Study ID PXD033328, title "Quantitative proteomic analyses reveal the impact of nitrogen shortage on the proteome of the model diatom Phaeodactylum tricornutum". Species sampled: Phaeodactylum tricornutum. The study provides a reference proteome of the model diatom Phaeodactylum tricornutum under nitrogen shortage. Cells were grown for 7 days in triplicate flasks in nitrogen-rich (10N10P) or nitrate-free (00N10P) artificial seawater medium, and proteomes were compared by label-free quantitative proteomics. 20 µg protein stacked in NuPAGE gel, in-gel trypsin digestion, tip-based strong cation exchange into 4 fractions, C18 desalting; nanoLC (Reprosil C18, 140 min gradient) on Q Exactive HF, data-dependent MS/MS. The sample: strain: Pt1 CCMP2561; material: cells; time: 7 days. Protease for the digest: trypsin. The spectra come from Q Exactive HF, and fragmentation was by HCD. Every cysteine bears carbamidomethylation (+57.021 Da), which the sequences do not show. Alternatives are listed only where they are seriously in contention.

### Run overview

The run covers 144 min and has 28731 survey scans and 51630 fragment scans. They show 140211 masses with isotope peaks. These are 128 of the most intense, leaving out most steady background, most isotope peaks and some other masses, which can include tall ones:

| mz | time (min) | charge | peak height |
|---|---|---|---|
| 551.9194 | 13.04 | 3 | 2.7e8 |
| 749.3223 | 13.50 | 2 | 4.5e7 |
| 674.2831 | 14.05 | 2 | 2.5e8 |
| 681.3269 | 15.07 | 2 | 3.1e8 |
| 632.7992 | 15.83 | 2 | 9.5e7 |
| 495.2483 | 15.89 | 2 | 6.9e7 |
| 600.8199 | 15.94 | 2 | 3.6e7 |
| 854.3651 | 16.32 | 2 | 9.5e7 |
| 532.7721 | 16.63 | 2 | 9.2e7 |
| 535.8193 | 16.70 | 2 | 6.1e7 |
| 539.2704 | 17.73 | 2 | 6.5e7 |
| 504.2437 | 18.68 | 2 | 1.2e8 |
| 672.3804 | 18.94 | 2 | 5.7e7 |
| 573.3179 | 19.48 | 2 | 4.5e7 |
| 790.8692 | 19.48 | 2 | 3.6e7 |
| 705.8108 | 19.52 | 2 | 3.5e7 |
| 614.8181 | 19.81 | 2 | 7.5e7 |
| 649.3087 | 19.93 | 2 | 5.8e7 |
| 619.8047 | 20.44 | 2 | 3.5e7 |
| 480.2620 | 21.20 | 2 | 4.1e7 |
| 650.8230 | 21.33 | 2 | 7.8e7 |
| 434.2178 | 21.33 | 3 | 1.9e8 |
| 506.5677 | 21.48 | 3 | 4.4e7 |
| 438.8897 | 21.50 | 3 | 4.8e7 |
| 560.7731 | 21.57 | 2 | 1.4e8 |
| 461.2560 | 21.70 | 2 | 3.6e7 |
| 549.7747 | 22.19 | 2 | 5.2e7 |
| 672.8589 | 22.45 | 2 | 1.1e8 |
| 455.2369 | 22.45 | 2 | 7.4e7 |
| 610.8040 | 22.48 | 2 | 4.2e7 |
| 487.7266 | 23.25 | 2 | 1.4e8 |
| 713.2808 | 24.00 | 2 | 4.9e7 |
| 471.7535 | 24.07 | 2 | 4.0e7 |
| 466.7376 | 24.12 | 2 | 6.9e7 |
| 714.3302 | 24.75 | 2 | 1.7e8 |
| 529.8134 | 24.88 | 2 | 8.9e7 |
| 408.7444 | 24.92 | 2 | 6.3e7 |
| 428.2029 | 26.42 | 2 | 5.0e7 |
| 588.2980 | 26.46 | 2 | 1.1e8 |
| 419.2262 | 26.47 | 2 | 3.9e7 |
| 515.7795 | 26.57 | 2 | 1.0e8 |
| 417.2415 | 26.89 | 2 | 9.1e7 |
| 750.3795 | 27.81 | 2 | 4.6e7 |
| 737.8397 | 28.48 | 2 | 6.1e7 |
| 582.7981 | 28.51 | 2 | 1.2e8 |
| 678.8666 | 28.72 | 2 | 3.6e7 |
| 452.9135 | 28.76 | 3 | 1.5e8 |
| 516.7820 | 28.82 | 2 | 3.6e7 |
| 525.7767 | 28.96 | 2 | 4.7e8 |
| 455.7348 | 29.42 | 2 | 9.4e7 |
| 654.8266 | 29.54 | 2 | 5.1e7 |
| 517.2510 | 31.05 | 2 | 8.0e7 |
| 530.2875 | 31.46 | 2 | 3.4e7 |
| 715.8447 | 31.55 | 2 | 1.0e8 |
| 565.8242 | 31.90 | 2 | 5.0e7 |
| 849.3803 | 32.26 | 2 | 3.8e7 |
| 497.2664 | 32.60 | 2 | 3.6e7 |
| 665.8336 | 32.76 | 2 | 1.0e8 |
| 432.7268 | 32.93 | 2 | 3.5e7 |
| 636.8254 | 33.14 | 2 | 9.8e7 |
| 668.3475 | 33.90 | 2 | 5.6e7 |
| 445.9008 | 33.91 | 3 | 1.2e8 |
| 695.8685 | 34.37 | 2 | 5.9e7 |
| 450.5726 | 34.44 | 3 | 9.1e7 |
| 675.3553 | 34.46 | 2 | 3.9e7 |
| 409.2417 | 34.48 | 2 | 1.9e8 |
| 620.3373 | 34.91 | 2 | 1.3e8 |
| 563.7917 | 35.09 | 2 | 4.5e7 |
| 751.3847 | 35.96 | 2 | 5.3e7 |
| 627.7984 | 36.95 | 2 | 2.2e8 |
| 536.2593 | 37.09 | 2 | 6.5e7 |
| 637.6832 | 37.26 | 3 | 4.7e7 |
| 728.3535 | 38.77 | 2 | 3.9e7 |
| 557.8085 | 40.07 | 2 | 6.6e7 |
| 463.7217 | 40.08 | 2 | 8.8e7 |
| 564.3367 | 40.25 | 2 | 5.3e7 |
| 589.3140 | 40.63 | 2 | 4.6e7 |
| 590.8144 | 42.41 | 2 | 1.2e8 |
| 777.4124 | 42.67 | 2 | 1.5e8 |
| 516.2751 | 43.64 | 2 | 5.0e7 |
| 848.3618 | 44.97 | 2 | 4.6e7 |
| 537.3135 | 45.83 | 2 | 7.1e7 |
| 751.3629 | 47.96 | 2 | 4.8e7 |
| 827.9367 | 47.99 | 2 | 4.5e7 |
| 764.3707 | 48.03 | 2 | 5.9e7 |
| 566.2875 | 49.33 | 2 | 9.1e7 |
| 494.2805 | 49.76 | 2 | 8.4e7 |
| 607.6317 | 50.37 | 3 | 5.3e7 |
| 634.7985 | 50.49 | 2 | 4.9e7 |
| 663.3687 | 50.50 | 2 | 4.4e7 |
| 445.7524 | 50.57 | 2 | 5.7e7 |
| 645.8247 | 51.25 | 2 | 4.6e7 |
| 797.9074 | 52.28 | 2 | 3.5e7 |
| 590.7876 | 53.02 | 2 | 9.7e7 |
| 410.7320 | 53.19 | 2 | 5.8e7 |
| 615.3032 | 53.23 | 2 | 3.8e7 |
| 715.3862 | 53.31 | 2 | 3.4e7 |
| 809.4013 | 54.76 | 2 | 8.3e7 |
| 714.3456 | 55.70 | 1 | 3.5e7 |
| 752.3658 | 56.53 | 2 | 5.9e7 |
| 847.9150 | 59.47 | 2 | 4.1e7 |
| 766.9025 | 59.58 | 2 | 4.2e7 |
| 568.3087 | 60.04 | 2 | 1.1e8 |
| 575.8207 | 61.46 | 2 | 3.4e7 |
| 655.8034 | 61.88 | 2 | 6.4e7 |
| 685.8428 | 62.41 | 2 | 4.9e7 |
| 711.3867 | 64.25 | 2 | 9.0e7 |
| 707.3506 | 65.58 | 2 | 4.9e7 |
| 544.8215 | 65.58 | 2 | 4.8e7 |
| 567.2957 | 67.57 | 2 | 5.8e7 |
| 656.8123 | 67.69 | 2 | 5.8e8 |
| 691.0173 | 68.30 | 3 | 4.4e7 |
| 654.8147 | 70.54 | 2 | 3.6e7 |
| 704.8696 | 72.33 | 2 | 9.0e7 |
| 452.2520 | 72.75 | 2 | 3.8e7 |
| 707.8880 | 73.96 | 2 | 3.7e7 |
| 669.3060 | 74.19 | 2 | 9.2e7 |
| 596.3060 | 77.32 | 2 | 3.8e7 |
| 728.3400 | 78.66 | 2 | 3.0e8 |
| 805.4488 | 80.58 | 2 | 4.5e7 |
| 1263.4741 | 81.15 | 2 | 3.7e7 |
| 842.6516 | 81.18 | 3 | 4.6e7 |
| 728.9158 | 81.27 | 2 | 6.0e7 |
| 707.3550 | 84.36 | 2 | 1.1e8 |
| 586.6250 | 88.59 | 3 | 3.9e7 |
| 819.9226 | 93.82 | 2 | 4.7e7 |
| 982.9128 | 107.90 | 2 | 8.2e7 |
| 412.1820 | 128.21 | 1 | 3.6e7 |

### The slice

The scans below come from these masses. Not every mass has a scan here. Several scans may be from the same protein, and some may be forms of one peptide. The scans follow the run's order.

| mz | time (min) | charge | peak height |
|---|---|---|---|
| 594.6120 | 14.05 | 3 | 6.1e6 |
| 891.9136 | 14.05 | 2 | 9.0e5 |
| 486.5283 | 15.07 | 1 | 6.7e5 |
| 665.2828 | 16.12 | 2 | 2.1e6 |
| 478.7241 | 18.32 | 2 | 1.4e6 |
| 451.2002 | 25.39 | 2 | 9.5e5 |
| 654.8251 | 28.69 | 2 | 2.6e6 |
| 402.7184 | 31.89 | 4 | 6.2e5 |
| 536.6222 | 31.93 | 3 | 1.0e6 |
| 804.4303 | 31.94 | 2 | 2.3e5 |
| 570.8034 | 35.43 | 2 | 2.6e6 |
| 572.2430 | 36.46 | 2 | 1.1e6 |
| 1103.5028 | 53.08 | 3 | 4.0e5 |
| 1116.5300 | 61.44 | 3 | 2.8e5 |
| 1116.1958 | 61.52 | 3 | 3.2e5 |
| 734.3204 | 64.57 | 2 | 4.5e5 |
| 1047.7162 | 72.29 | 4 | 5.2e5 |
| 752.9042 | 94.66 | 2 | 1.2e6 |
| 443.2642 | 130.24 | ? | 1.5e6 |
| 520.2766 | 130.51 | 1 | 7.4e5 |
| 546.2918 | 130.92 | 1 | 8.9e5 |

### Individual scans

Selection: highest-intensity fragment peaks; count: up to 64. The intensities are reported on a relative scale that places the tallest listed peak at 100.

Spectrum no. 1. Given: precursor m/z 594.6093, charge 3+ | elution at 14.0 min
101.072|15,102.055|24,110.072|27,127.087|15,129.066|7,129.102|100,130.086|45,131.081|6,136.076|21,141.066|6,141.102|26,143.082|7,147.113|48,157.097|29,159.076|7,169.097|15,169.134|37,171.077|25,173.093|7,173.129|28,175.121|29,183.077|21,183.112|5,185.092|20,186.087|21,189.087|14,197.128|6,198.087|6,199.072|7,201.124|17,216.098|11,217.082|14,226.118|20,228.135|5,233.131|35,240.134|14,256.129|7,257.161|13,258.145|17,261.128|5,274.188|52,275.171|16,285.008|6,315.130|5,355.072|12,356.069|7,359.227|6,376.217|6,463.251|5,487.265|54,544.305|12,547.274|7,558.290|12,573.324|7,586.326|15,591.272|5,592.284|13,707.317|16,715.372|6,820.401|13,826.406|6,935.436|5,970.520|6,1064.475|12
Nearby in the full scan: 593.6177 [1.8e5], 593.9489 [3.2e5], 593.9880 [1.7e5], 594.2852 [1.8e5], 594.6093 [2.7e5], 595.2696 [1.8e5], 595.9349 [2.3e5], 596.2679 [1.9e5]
Leading candidate: M(ox)LNTNKEDLDESTQK (confidence 0.99)
Peak assignments: 101.072 [imm(Q)] | 102.055 [imm(E)] | 129.102 [y1-H2O] | 130.086 [y1-NH3] | 147.113 [y1] | 197.128 [b2-CH4SO] | 233.131 [a2] | 257.161 [y2-H2O] | 258.145 [y2-NH3] | 261.128 [b2] | 275.171 [y2] | 376.217 [y3] | 463.251 [y4] | 592.284 [y5] | 707.317 [y6] | 820.401 [y7] | 935.436 [y8] | 1064.475 [y9]

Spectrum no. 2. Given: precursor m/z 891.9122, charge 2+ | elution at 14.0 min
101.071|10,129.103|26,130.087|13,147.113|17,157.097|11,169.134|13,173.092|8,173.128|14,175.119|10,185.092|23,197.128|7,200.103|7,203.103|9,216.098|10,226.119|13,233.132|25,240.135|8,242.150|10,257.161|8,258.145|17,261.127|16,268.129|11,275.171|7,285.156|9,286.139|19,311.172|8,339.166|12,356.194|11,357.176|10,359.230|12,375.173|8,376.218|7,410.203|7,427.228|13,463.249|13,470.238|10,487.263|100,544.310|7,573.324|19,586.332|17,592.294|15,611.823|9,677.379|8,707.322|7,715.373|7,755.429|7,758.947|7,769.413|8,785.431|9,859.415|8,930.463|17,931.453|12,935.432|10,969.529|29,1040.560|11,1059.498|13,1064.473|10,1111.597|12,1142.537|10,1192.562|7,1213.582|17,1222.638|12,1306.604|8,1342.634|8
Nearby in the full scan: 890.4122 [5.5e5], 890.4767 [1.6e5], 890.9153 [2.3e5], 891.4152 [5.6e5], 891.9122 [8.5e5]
Leading candidate: M(ox)LNTNKEDLDESTQK isolated at M+1 (confidence 0.95)
Peak assignments: 101.071 [imm(Q)] | 129.103 [y1-H2O] | 130.087 [y1-NH3] | 147.113 [y1] | 197.128 [b2-CH4SO] | 233.132 [a2] | 257.161 [y2-H2O] | 258.145 [y2-NH3] | 261.127 [b2] | 275.171 [y2] | 311.172 [b3-CH4SO] | 375.173 [b3] | 376.218 [y3] | 463.249 [y4] | 592.294 [y5] | 707.322 [y6] | 859.415 [parent-CH4SO++] | 935.432 [y8] | 1064.473 [y9] | 1192.562 [y10] | 1306.604 [y11]

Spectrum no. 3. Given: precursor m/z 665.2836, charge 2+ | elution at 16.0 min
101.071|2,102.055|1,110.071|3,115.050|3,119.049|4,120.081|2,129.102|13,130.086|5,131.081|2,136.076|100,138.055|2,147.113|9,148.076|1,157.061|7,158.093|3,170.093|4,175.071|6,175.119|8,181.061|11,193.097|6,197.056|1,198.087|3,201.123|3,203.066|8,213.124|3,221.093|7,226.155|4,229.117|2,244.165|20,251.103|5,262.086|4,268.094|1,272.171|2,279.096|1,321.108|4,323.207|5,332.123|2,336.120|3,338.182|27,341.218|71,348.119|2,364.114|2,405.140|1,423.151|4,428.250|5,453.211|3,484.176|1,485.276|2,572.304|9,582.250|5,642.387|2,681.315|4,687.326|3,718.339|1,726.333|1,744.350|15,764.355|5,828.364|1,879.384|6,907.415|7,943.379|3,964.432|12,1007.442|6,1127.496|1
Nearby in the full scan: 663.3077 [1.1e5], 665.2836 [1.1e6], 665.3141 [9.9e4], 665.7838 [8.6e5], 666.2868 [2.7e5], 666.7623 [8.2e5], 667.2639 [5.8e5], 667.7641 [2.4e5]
Leading candidate: SDYGYGDSGSPPK (confidence 0.99)
Peak assignments: 129.102 [y1-H2O] | 130.086 [y1-NH3] | 136.076 [imm(Y)] | 147.113 [y1] | 175.071 [a2] | 193.097 [internal YG-CO] | 203.066 [b2] | 221.093 [internal YG] | 226.155 [y2-H2O] | 244.165 [y2] | 251.103 [internal DY-CO] | 279.096 [internal DY] | 323.207 [y3-H2O] | 336.120 [internal DYG] | 341.218 [y3] | 348.119 [b3-H2O] | 405.140 [b4-H2O] | 423.151 [b4] | 428.250 [y4] | 485.276 [y5] | 572.304 [y6] | 687.326 [y7] | 726.333 [y8-H2O] | 744.350 [y8] | 907.415 [y9] | 964.432 [y10] | 1127.496 [y11]

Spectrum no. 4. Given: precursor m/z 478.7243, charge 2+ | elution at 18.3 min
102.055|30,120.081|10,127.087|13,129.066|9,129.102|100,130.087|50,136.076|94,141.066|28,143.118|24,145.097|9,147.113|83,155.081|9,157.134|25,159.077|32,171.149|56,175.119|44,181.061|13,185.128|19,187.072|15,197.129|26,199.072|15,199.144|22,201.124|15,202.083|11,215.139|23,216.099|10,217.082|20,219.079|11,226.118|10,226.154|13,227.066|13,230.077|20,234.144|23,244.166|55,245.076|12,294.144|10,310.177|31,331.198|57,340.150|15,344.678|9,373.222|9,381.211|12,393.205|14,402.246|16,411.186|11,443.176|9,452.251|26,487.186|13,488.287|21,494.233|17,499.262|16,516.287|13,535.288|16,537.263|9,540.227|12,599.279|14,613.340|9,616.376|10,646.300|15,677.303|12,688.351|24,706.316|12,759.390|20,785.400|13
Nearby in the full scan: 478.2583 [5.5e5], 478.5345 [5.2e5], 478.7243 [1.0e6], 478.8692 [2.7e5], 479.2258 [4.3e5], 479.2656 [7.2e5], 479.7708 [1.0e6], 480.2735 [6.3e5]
Leading candidate: EDLM(ox)AAYK (confidence 0.99)
Peak assignments: 102.055 [a1] | 129.102 [y1-H2O] | 130.087 [y1-NH3] | 136.076 [imm(Y)] | 147.113 [y1] | 217.082 [a2] | 227.066 [b2-H2O] | 245.076 [b2] | 310.177 [y2] | 340.150 [b3-H2O] | 381.211 [y3] | 452.251 [y4] | 487.186 [b4-H2O] | 535.288 [y5-CH4SO] | 599.279 [y5]

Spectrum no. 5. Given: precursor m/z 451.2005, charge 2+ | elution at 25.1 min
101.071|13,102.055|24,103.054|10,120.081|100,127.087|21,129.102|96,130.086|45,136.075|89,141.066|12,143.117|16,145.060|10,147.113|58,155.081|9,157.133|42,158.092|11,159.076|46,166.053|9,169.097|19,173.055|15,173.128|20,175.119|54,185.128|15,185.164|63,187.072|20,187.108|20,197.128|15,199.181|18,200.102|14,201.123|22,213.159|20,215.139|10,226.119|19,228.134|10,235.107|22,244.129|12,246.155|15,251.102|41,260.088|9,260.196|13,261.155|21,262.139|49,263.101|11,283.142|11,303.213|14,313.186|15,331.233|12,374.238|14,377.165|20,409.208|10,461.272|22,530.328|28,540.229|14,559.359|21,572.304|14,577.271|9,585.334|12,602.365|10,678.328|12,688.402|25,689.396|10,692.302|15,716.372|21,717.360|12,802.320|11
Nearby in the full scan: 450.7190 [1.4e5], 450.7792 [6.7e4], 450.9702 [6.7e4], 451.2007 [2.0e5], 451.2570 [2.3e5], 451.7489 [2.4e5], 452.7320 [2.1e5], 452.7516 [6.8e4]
Leading candidate: VDFYDDK (confidence 0.99)
Peak assignments: 120.081 [imm(F)] | 129.102 [y1-H2O] | 130.086 [y1-NH3] | 136.075 [imm(Y)] | 147.113 [y1] | 187.108 [a2] | 244.129 [y2-H2O] | 262.139 [y2] | 377.165 [y3] | 540.229 [y4] | 802.320 [y6]

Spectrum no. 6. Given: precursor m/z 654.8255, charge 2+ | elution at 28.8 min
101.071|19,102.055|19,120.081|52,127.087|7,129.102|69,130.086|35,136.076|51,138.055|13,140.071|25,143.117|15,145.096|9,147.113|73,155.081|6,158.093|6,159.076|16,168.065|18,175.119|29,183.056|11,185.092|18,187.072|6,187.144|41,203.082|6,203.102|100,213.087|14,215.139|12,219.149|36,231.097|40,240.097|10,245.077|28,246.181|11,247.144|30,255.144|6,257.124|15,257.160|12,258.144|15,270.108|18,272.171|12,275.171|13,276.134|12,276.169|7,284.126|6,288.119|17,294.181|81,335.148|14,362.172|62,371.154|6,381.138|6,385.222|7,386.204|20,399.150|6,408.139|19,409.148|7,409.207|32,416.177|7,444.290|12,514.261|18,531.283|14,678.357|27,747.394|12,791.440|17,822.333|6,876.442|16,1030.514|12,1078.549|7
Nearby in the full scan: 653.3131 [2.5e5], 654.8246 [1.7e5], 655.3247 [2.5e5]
Leading candidate: TEGTELFQQQK (confidence 0.99)
Peak assignments: 101.071 [imm(Q)] | 102.055 [imm(E)] | 120.081 [imm(F)] | 129.102 [y1-H2O] | 130.086 [y1-NH3] | 147.113 [y1] | 203.102 [a2] | 213.087 [b2-H2O] | 231.097 [b2] | 257.160 [y2-H2O] | 258.144 [y2-NH3] | 270.108 [b3-H2O] | 275.171 [y2] | 288.119 [b3] | 371.154 [b4-H2O] | 385.222 [y3-H2O] | 386.204 [y3-NH3] | 514.261 [y4-NH3] | 531.283 [y4] | 678.357 [y5] | 791.440 [y6] | 1078.549 [y9]

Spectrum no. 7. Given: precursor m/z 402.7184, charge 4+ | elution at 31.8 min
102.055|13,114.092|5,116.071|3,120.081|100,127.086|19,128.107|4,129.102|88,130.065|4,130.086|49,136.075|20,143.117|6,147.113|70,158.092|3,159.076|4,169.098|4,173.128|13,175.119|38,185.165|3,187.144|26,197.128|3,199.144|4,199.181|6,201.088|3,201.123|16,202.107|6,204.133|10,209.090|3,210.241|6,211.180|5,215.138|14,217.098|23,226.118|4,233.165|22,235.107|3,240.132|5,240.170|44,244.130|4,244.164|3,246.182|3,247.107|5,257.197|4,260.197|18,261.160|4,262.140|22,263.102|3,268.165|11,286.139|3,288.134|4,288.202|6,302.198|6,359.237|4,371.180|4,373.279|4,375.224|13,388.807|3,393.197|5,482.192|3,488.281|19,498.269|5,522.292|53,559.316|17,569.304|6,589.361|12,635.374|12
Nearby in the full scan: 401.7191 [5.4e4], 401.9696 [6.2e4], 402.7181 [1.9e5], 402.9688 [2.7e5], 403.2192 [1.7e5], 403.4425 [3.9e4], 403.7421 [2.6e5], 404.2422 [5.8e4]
Leading candidate: LFDKEKEEDTLIK (confidence 0.99)
Peak assignments: 102.055 [imm(E)] | 120.081 [imm(F)] | 129.102 [y1-H2O] | 130.086 [y1-NH3] | 147.113 [y1] | 187.144 [y3++] | 233.165 [a2] | 244.130 [b4-NH3++] | 260.197 [y2] | 261.160 [b2] | 373.279 [y3] | 488.281 [y8++] | 589.361 [y5]

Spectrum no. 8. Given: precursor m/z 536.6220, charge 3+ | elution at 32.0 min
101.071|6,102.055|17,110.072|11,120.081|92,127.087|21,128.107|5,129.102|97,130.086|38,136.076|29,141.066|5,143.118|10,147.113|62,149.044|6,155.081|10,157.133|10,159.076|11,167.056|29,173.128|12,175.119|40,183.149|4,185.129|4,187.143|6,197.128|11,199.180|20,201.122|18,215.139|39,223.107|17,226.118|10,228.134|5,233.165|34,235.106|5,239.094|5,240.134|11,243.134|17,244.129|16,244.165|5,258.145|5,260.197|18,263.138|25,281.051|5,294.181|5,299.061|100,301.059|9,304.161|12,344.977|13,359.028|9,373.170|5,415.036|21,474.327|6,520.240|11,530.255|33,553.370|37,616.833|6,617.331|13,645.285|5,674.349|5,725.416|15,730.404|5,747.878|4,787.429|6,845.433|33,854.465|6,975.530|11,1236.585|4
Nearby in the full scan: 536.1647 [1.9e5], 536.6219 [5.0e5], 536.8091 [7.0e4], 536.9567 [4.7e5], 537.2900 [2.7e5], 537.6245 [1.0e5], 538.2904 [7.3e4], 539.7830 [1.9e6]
The same neutral mass as scan 7, in a different charge state and at about the same time. The peaks in common include scan 7's y1, y2 and y3++.
Leading candidate: LFDKEKEEDTLIK (confidence 0.99)
Peak assignments: 102.055 [imm(E)] | 120.081 [imm(F)] | 129.102 [y1-H2O] | 130.086 [y1-NH3] | 147.113 [y1] | 187.143 [y3++] | 233.165 [a2] | 244.129 [b4-NH3++] | 260.197 [y2] | 373.170 [internal DKE] | 474.327 [y4] | 520.240 [internal FDKE] | 616.833 [y10++] | 674.349 [y11++] | 747.878 [y12++] | 975.530 [y8]

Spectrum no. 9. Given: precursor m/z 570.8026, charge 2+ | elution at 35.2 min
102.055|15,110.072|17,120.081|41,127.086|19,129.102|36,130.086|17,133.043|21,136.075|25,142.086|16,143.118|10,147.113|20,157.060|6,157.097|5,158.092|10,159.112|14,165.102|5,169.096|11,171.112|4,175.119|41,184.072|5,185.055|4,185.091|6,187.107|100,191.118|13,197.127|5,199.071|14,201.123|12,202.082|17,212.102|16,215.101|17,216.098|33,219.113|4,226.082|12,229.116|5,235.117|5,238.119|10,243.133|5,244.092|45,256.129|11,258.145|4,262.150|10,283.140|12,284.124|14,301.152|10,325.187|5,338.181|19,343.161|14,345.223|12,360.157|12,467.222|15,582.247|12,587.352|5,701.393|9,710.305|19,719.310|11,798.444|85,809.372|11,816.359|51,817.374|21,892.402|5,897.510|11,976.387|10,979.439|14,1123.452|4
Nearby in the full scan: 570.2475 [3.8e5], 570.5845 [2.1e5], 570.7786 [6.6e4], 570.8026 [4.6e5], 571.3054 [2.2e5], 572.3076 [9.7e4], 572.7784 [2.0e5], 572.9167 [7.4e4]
Leading candidate: NEVPNLEVAR (confidence 0.99)
Peak assignments: 102.055 [imm(E)] | 158.092 [y1-NH3] | 175.119 [y1] | 216.098 [a2] | 226.082 [b2-H2O] | 244.092 [b2] | 325.187 [internal PNL] | 343.161 [b3] | 345.223 [y3] | 587.352 [y5] | 701.393 [y6] | 798.444 [y7] | 897.510 [y8]

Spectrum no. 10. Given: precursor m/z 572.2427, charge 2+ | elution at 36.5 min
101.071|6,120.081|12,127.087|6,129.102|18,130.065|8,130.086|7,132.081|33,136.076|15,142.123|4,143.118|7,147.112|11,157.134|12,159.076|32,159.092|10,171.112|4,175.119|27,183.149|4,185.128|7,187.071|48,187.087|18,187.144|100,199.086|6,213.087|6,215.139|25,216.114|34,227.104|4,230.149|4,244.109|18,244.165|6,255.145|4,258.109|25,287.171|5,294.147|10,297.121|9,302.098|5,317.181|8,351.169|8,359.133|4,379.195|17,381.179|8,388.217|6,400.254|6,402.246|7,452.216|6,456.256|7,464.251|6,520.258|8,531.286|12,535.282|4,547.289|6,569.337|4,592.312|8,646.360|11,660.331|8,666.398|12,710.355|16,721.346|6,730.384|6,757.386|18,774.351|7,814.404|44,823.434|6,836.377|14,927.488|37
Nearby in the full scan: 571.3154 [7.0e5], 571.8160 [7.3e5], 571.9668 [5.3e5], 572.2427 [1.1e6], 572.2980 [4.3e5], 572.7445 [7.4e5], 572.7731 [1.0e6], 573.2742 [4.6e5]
Leading candidate: GWDEGFASM(ox)K (confidence 0.90)
Peak assignments: 120.081 [imm(F)] | 129.102 [y1-H2O] | 130.086 [y1-NH3] | 147.112 [y1] | 159.092 [imm(W)] | 216.114 [a2] | 230.149 [y2-CH4SO] | 244.109 [b2] | 294.147 [y2] | 317.181 [y3-CH4SO] | 359.133 [b3] | 381.179 [y3] | 388.217 [y4-CH4SO] | 452.216 [y4] | 535.282 [y5-CH4SO] | 592.312 [y6-CH4SO] | 721.346 [y7-CH4SO] | 836.377 [y8-CH4SO]
Another precursor seems to contribute: TILGPEENIR/2 at m/z 571.31, with 175.119 [y1] | 215.139 [b2] | 402.246 [y3] | 531.286 [y4] | 660.331 [y5] | 757.386 [y6] | 814.404 [y7] | 927.488 [y8]

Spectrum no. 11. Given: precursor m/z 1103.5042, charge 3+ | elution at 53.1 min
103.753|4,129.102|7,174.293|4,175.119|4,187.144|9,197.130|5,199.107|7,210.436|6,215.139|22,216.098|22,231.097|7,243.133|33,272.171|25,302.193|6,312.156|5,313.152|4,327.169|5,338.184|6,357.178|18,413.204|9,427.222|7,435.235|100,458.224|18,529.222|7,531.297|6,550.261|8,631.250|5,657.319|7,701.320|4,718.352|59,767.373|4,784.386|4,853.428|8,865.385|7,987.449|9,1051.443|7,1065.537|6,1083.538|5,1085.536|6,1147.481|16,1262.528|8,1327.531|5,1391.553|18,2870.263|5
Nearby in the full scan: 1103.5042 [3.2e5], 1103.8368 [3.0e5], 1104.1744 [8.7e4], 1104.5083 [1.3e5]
Leading candidate: IENTPTGASDKPVTEVTIEDCGEM(ox)PADYRP (confidence 0.90)
Peak assignments: 197.130 [internal PV] | 199.107 [internal TP] | 215.139 [a2] | 216.098 [internal NT] | 231.097 [internal TE] | 243.133 [b2] | 272.171 [y2] | 313.152 [internal NTP] | 327.169 [internal PTGA] | 357.178 [b3] | 427.222 [internal PVTE] | 435.235 [y3] | 458.224 [b4] | 529.222 [internal PTGASD] | 550.261 [y4] | 701.320 [y6-NH3] | 718.352 [y6] | 784.386 [b8] | 865.385 [y7] | 987.449 [y9-CH4SO] | 1051.443 [y9] | 1147.481 [y10-CH4SO] | 1391.553 [y12-CH4SO]

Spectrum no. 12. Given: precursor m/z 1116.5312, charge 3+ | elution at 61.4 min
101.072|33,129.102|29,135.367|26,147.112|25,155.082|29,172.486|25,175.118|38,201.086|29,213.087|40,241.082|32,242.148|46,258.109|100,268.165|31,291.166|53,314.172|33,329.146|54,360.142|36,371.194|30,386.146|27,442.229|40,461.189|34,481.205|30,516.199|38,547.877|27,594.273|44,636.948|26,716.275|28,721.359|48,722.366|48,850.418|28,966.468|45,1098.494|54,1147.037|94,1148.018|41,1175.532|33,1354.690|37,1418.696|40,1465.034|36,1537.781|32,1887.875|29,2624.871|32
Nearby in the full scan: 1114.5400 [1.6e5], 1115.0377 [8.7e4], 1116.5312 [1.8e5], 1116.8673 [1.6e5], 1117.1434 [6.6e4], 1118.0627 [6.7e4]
Leading candidate: ILQEAPDGATGPPPDGYEVTAHYTGTLTSDGSK isolated at M+2 (confidence 0.60)
Peak assignments: 101.072 [imm(Q)] | 129.102 [y1-H2O] | 147.112 [y1] | 291.166 [y3] | 329.146 [internal QEA] | 371.194 [internal LQE] | 442.229 [internal LQEA] | 594.273 [y6] | 966.468 [y10] | 1098.494 [y21++] | 1147.037 [y22++] | 1175.532 [y23++] | 1418.696 [b28-NH3++]

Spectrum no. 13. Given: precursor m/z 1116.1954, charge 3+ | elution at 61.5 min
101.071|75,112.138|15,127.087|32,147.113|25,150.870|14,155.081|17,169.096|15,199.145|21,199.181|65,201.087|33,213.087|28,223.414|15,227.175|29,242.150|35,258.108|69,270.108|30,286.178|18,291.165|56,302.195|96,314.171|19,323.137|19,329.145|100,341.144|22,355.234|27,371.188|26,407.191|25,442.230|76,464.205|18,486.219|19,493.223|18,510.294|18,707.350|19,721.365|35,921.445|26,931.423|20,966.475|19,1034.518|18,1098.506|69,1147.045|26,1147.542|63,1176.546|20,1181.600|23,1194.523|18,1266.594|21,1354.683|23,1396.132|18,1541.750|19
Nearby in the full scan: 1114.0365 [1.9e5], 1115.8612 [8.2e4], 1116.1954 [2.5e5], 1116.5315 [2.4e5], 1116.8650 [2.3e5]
Leading candidate: ILQEAPDGATGPPPDGYEVTAHYTGTLTSDGSK isolated at M+1 (confidence 0.90)
Peak assignments: 101.071 [imm(Q)] | 147.113 [y1] | 199.181 [a2] | 227.175 [b2] | 270.108 [internal PDG] | 291.165 [y3] | 329.145 [internal QEA] | 341.144 [internal APDG] | 355.234 [b3] | 407.191 [internal PPPD] | 442.230 [internal LQEA] | 493.223 [y5] | 707.350 [y7] | 966.475 [y10] | 1098.506 [y21++] | 1147.045 [y22++] | 1147.542 [y22++ 13C] | 1266.594 [y12] | 1396.132 [y28++]

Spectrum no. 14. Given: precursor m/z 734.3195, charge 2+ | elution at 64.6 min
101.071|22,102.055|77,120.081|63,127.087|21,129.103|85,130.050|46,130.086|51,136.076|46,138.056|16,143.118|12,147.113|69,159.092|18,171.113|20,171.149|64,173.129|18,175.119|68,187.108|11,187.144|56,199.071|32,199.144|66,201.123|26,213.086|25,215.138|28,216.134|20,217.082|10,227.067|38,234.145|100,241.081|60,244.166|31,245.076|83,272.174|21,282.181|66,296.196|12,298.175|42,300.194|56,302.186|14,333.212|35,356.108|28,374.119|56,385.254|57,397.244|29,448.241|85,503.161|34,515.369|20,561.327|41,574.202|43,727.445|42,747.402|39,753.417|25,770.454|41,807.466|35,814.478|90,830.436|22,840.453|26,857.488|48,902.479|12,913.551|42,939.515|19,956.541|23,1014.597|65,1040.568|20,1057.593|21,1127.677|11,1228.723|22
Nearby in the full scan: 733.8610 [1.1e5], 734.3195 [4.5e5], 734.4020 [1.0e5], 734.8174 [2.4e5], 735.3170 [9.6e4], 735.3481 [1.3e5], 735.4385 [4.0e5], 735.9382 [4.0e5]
Leading candidate: (ac)-SEDEAM(ox)WIDVSK (confidence 0.99)
Peak assignments: 102.055 [a1] | 129.103 [y1-H2O] | 130.050 [b1] | 130.086 [y1-NH3] | 147.113 [y1] | 159.092 [imm(W)] | 216.134 [y2-H2O] | 234.145 [y2] | 241.081 [b2-H2O] | 333.212 [y3] | 356.108 [b3-H2O] | 374.119 [b3] | 448.241 [y4] | 503.161 [b4] | 561.327 [y5] | 574.202 [b5] | 747.402 [y6] | 830.436 [y7-CH4SO]

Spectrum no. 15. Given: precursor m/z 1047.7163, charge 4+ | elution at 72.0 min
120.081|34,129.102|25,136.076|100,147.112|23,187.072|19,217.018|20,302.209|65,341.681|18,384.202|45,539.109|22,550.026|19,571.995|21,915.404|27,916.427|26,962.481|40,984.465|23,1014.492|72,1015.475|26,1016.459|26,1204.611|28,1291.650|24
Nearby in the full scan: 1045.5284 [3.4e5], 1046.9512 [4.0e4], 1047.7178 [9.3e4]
Leading candidate: FVHVSTDEVYGEGEDFETDPM(ox)SEEHVLEPTNPYAATK isolated at M+2 (confidence 0.60)
Peak assignments: 120.081 [imm(F)] | 129.102 [y1-H2O] | 136.076 [imm(Y)] | 147.112 [y1] | 187.072 [internal GE] | 384.202 [b3] | 915.404 [b8] | 962.481 [y9] | 1014.492 [b9] | 1015.475 [y18++] | 1204.611 [y11]

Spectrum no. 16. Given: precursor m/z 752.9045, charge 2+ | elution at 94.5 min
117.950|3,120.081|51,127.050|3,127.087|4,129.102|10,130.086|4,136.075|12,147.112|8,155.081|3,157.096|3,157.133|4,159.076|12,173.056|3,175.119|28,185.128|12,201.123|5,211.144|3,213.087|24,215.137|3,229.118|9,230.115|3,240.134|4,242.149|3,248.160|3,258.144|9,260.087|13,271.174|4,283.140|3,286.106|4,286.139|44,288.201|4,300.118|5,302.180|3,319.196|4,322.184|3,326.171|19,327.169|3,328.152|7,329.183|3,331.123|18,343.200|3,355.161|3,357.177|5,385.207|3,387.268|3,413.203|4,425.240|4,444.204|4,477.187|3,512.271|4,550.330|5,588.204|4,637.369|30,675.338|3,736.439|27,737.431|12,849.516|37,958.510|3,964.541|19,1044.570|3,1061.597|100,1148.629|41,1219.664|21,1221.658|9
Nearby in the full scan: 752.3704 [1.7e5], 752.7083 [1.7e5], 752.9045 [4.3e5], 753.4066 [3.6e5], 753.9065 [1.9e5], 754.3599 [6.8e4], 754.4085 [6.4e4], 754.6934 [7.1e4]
Leading candidate: GDIASPDLVSYVLR (confidence 0.99)
Peak assignments: 136.075 [imm(Y)] | 157.133 [internal IA-CO] | 159.076 [internal AS] | 173.056 [b2] | 175.119 [y1] | 185.128 [internal IA] | 201.123 [internal DI-CO] | 213.087 [internal PD] | 229.118 [internal DI] | 258.144 [a3] | 271.174 [y2-NH3] | 286.139 [b3] | 288.201 [y2] | 300.118 [internal SPD] | 326.171 [internal PDL] | 329.183 [a4] | 357.177 [b4] | 387.268 [y3] | 413.203 [internal SPDL] | 425.240 [internal PDLV] | 444.204 [b5] | 512.271 [internal PDLVS] | 550.330 [y4] | 637.369 [y5] | 675.338 [internal PDLVSY] | 736.439 [y6] | 849.516 [y7] | 964.541 [y8] | 1044.570 [y9-NH3] | 1061.597 [y9] | 1148.629 [y10] | 1219.664 [y11]

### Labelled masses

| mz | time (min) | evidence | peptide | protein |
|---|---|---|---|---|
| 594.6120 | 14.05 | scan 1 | M(ox)LNTNKEDLDESTQK | NAD(P)-binding domain-containing protein (B7G2N7) |
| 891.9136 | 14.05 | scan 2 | M(ox)LNTNKEDLDESTQK isolated at M+1 | NAD(P)-binding domain-containing protein (B7G2N7) |
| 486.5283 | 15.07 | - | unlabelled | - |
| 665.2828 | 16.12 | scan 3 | SDYGYGDSGSPPK | peptidylprolyl isomerase (B7GAC9) |
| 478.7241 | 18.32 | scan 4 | EDLM(ox)AAYK | peptidylprolyl isomerase (B7GAC9) |
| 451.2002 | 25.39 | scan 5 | VDFYDDK | peptidylprolyl isomerase (B7GAC9) |
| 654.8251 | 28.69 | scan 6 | TEGTELFQQQK | peptidylprolyl isomerase (B7GAC9) |
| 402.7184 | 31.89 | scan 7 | LFDKEKEEDTLIK | NAD(P)-binding domain-containing protein (B7G2N7) |
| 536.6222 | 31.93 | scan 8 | LFDKEKEEDTLIK | NAD(P)-binding domain-containing protein (B7G2N7) |
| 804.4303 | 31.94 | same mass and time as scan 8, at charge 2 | LFDKEKEEDTLIK | NAD(P)-binding domain-containing protein (B7G2N7) |
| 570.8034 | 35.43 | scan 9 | NEVPNLEVAR | NAD(P)-binding domain-containing protein (B7G2N7) |
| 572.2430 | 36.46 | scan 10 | GWDEGFASM(ox)K | peptidylprolyl isomerase (B7GAC9) |
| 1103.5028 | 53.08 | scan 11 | IENTPTGASDKPVTEVTIEDCGEM(ox)PADYRP | peptidylprolyl isomerase (B7GAC9) |
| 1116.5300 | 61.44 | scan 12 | ILQEAPDGATGPPPDGYEVTAHYTGTLTSDGSK isolated at M+2 (uncertain) | peptidylprolyl isomerase (B7GAC9), if the peptide is right |
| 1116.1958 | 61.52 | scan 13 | ILQEAPDGATGPPPDGYEVTAHYTGTLTSDGSK isolated at M+1 | peptidylprolyl isomerase (B7GAC9) |
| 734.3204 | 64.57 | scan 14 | (ac)-SEDEAM(ox)WIDVSK | peptidylprolyl isomerase (B7GAC9) |
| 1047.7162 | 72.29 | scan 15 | FVHVSTDEVYGEGEDFETDPM(ox)SEEHVLEPTNPYAATK isolated at M+2 (uncertain) | NAD(P)-binding domain-containing protein (B7G2N7), if the peptide is right |
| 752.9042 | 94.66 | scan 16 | GDIASPDLVSYVLR | NAD(P)-binding domain-containing protein (B7G2N7) |
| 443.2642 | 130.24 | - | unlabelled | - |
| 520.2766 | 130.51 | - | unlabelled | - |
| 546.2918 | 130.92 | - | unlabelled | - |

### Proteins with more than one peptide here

- Scans 1, 2, 7, 8, 9 and 16: 4 peptides of NAD(P)-binding domain-containing protein (PHATRDRAFT_47152, B7G2N7). These scans cover residues 138-151, 328-337, 342-354 and 415-429 of its 437 residues. Scan 15 may belong here too.
- Scans 3, 4, 5, 6, 10, 11, 13 and 14: 8 peptides of peptidylprolyl isomerase (PHATRDRAFT_23164, B7GAC9). These scans cover residues 2-13, 23-55, 78-87, 98-110, 150-160, 252-259, 296-302 and 460-489 of its 489 residues. Scan 12 may belong here too.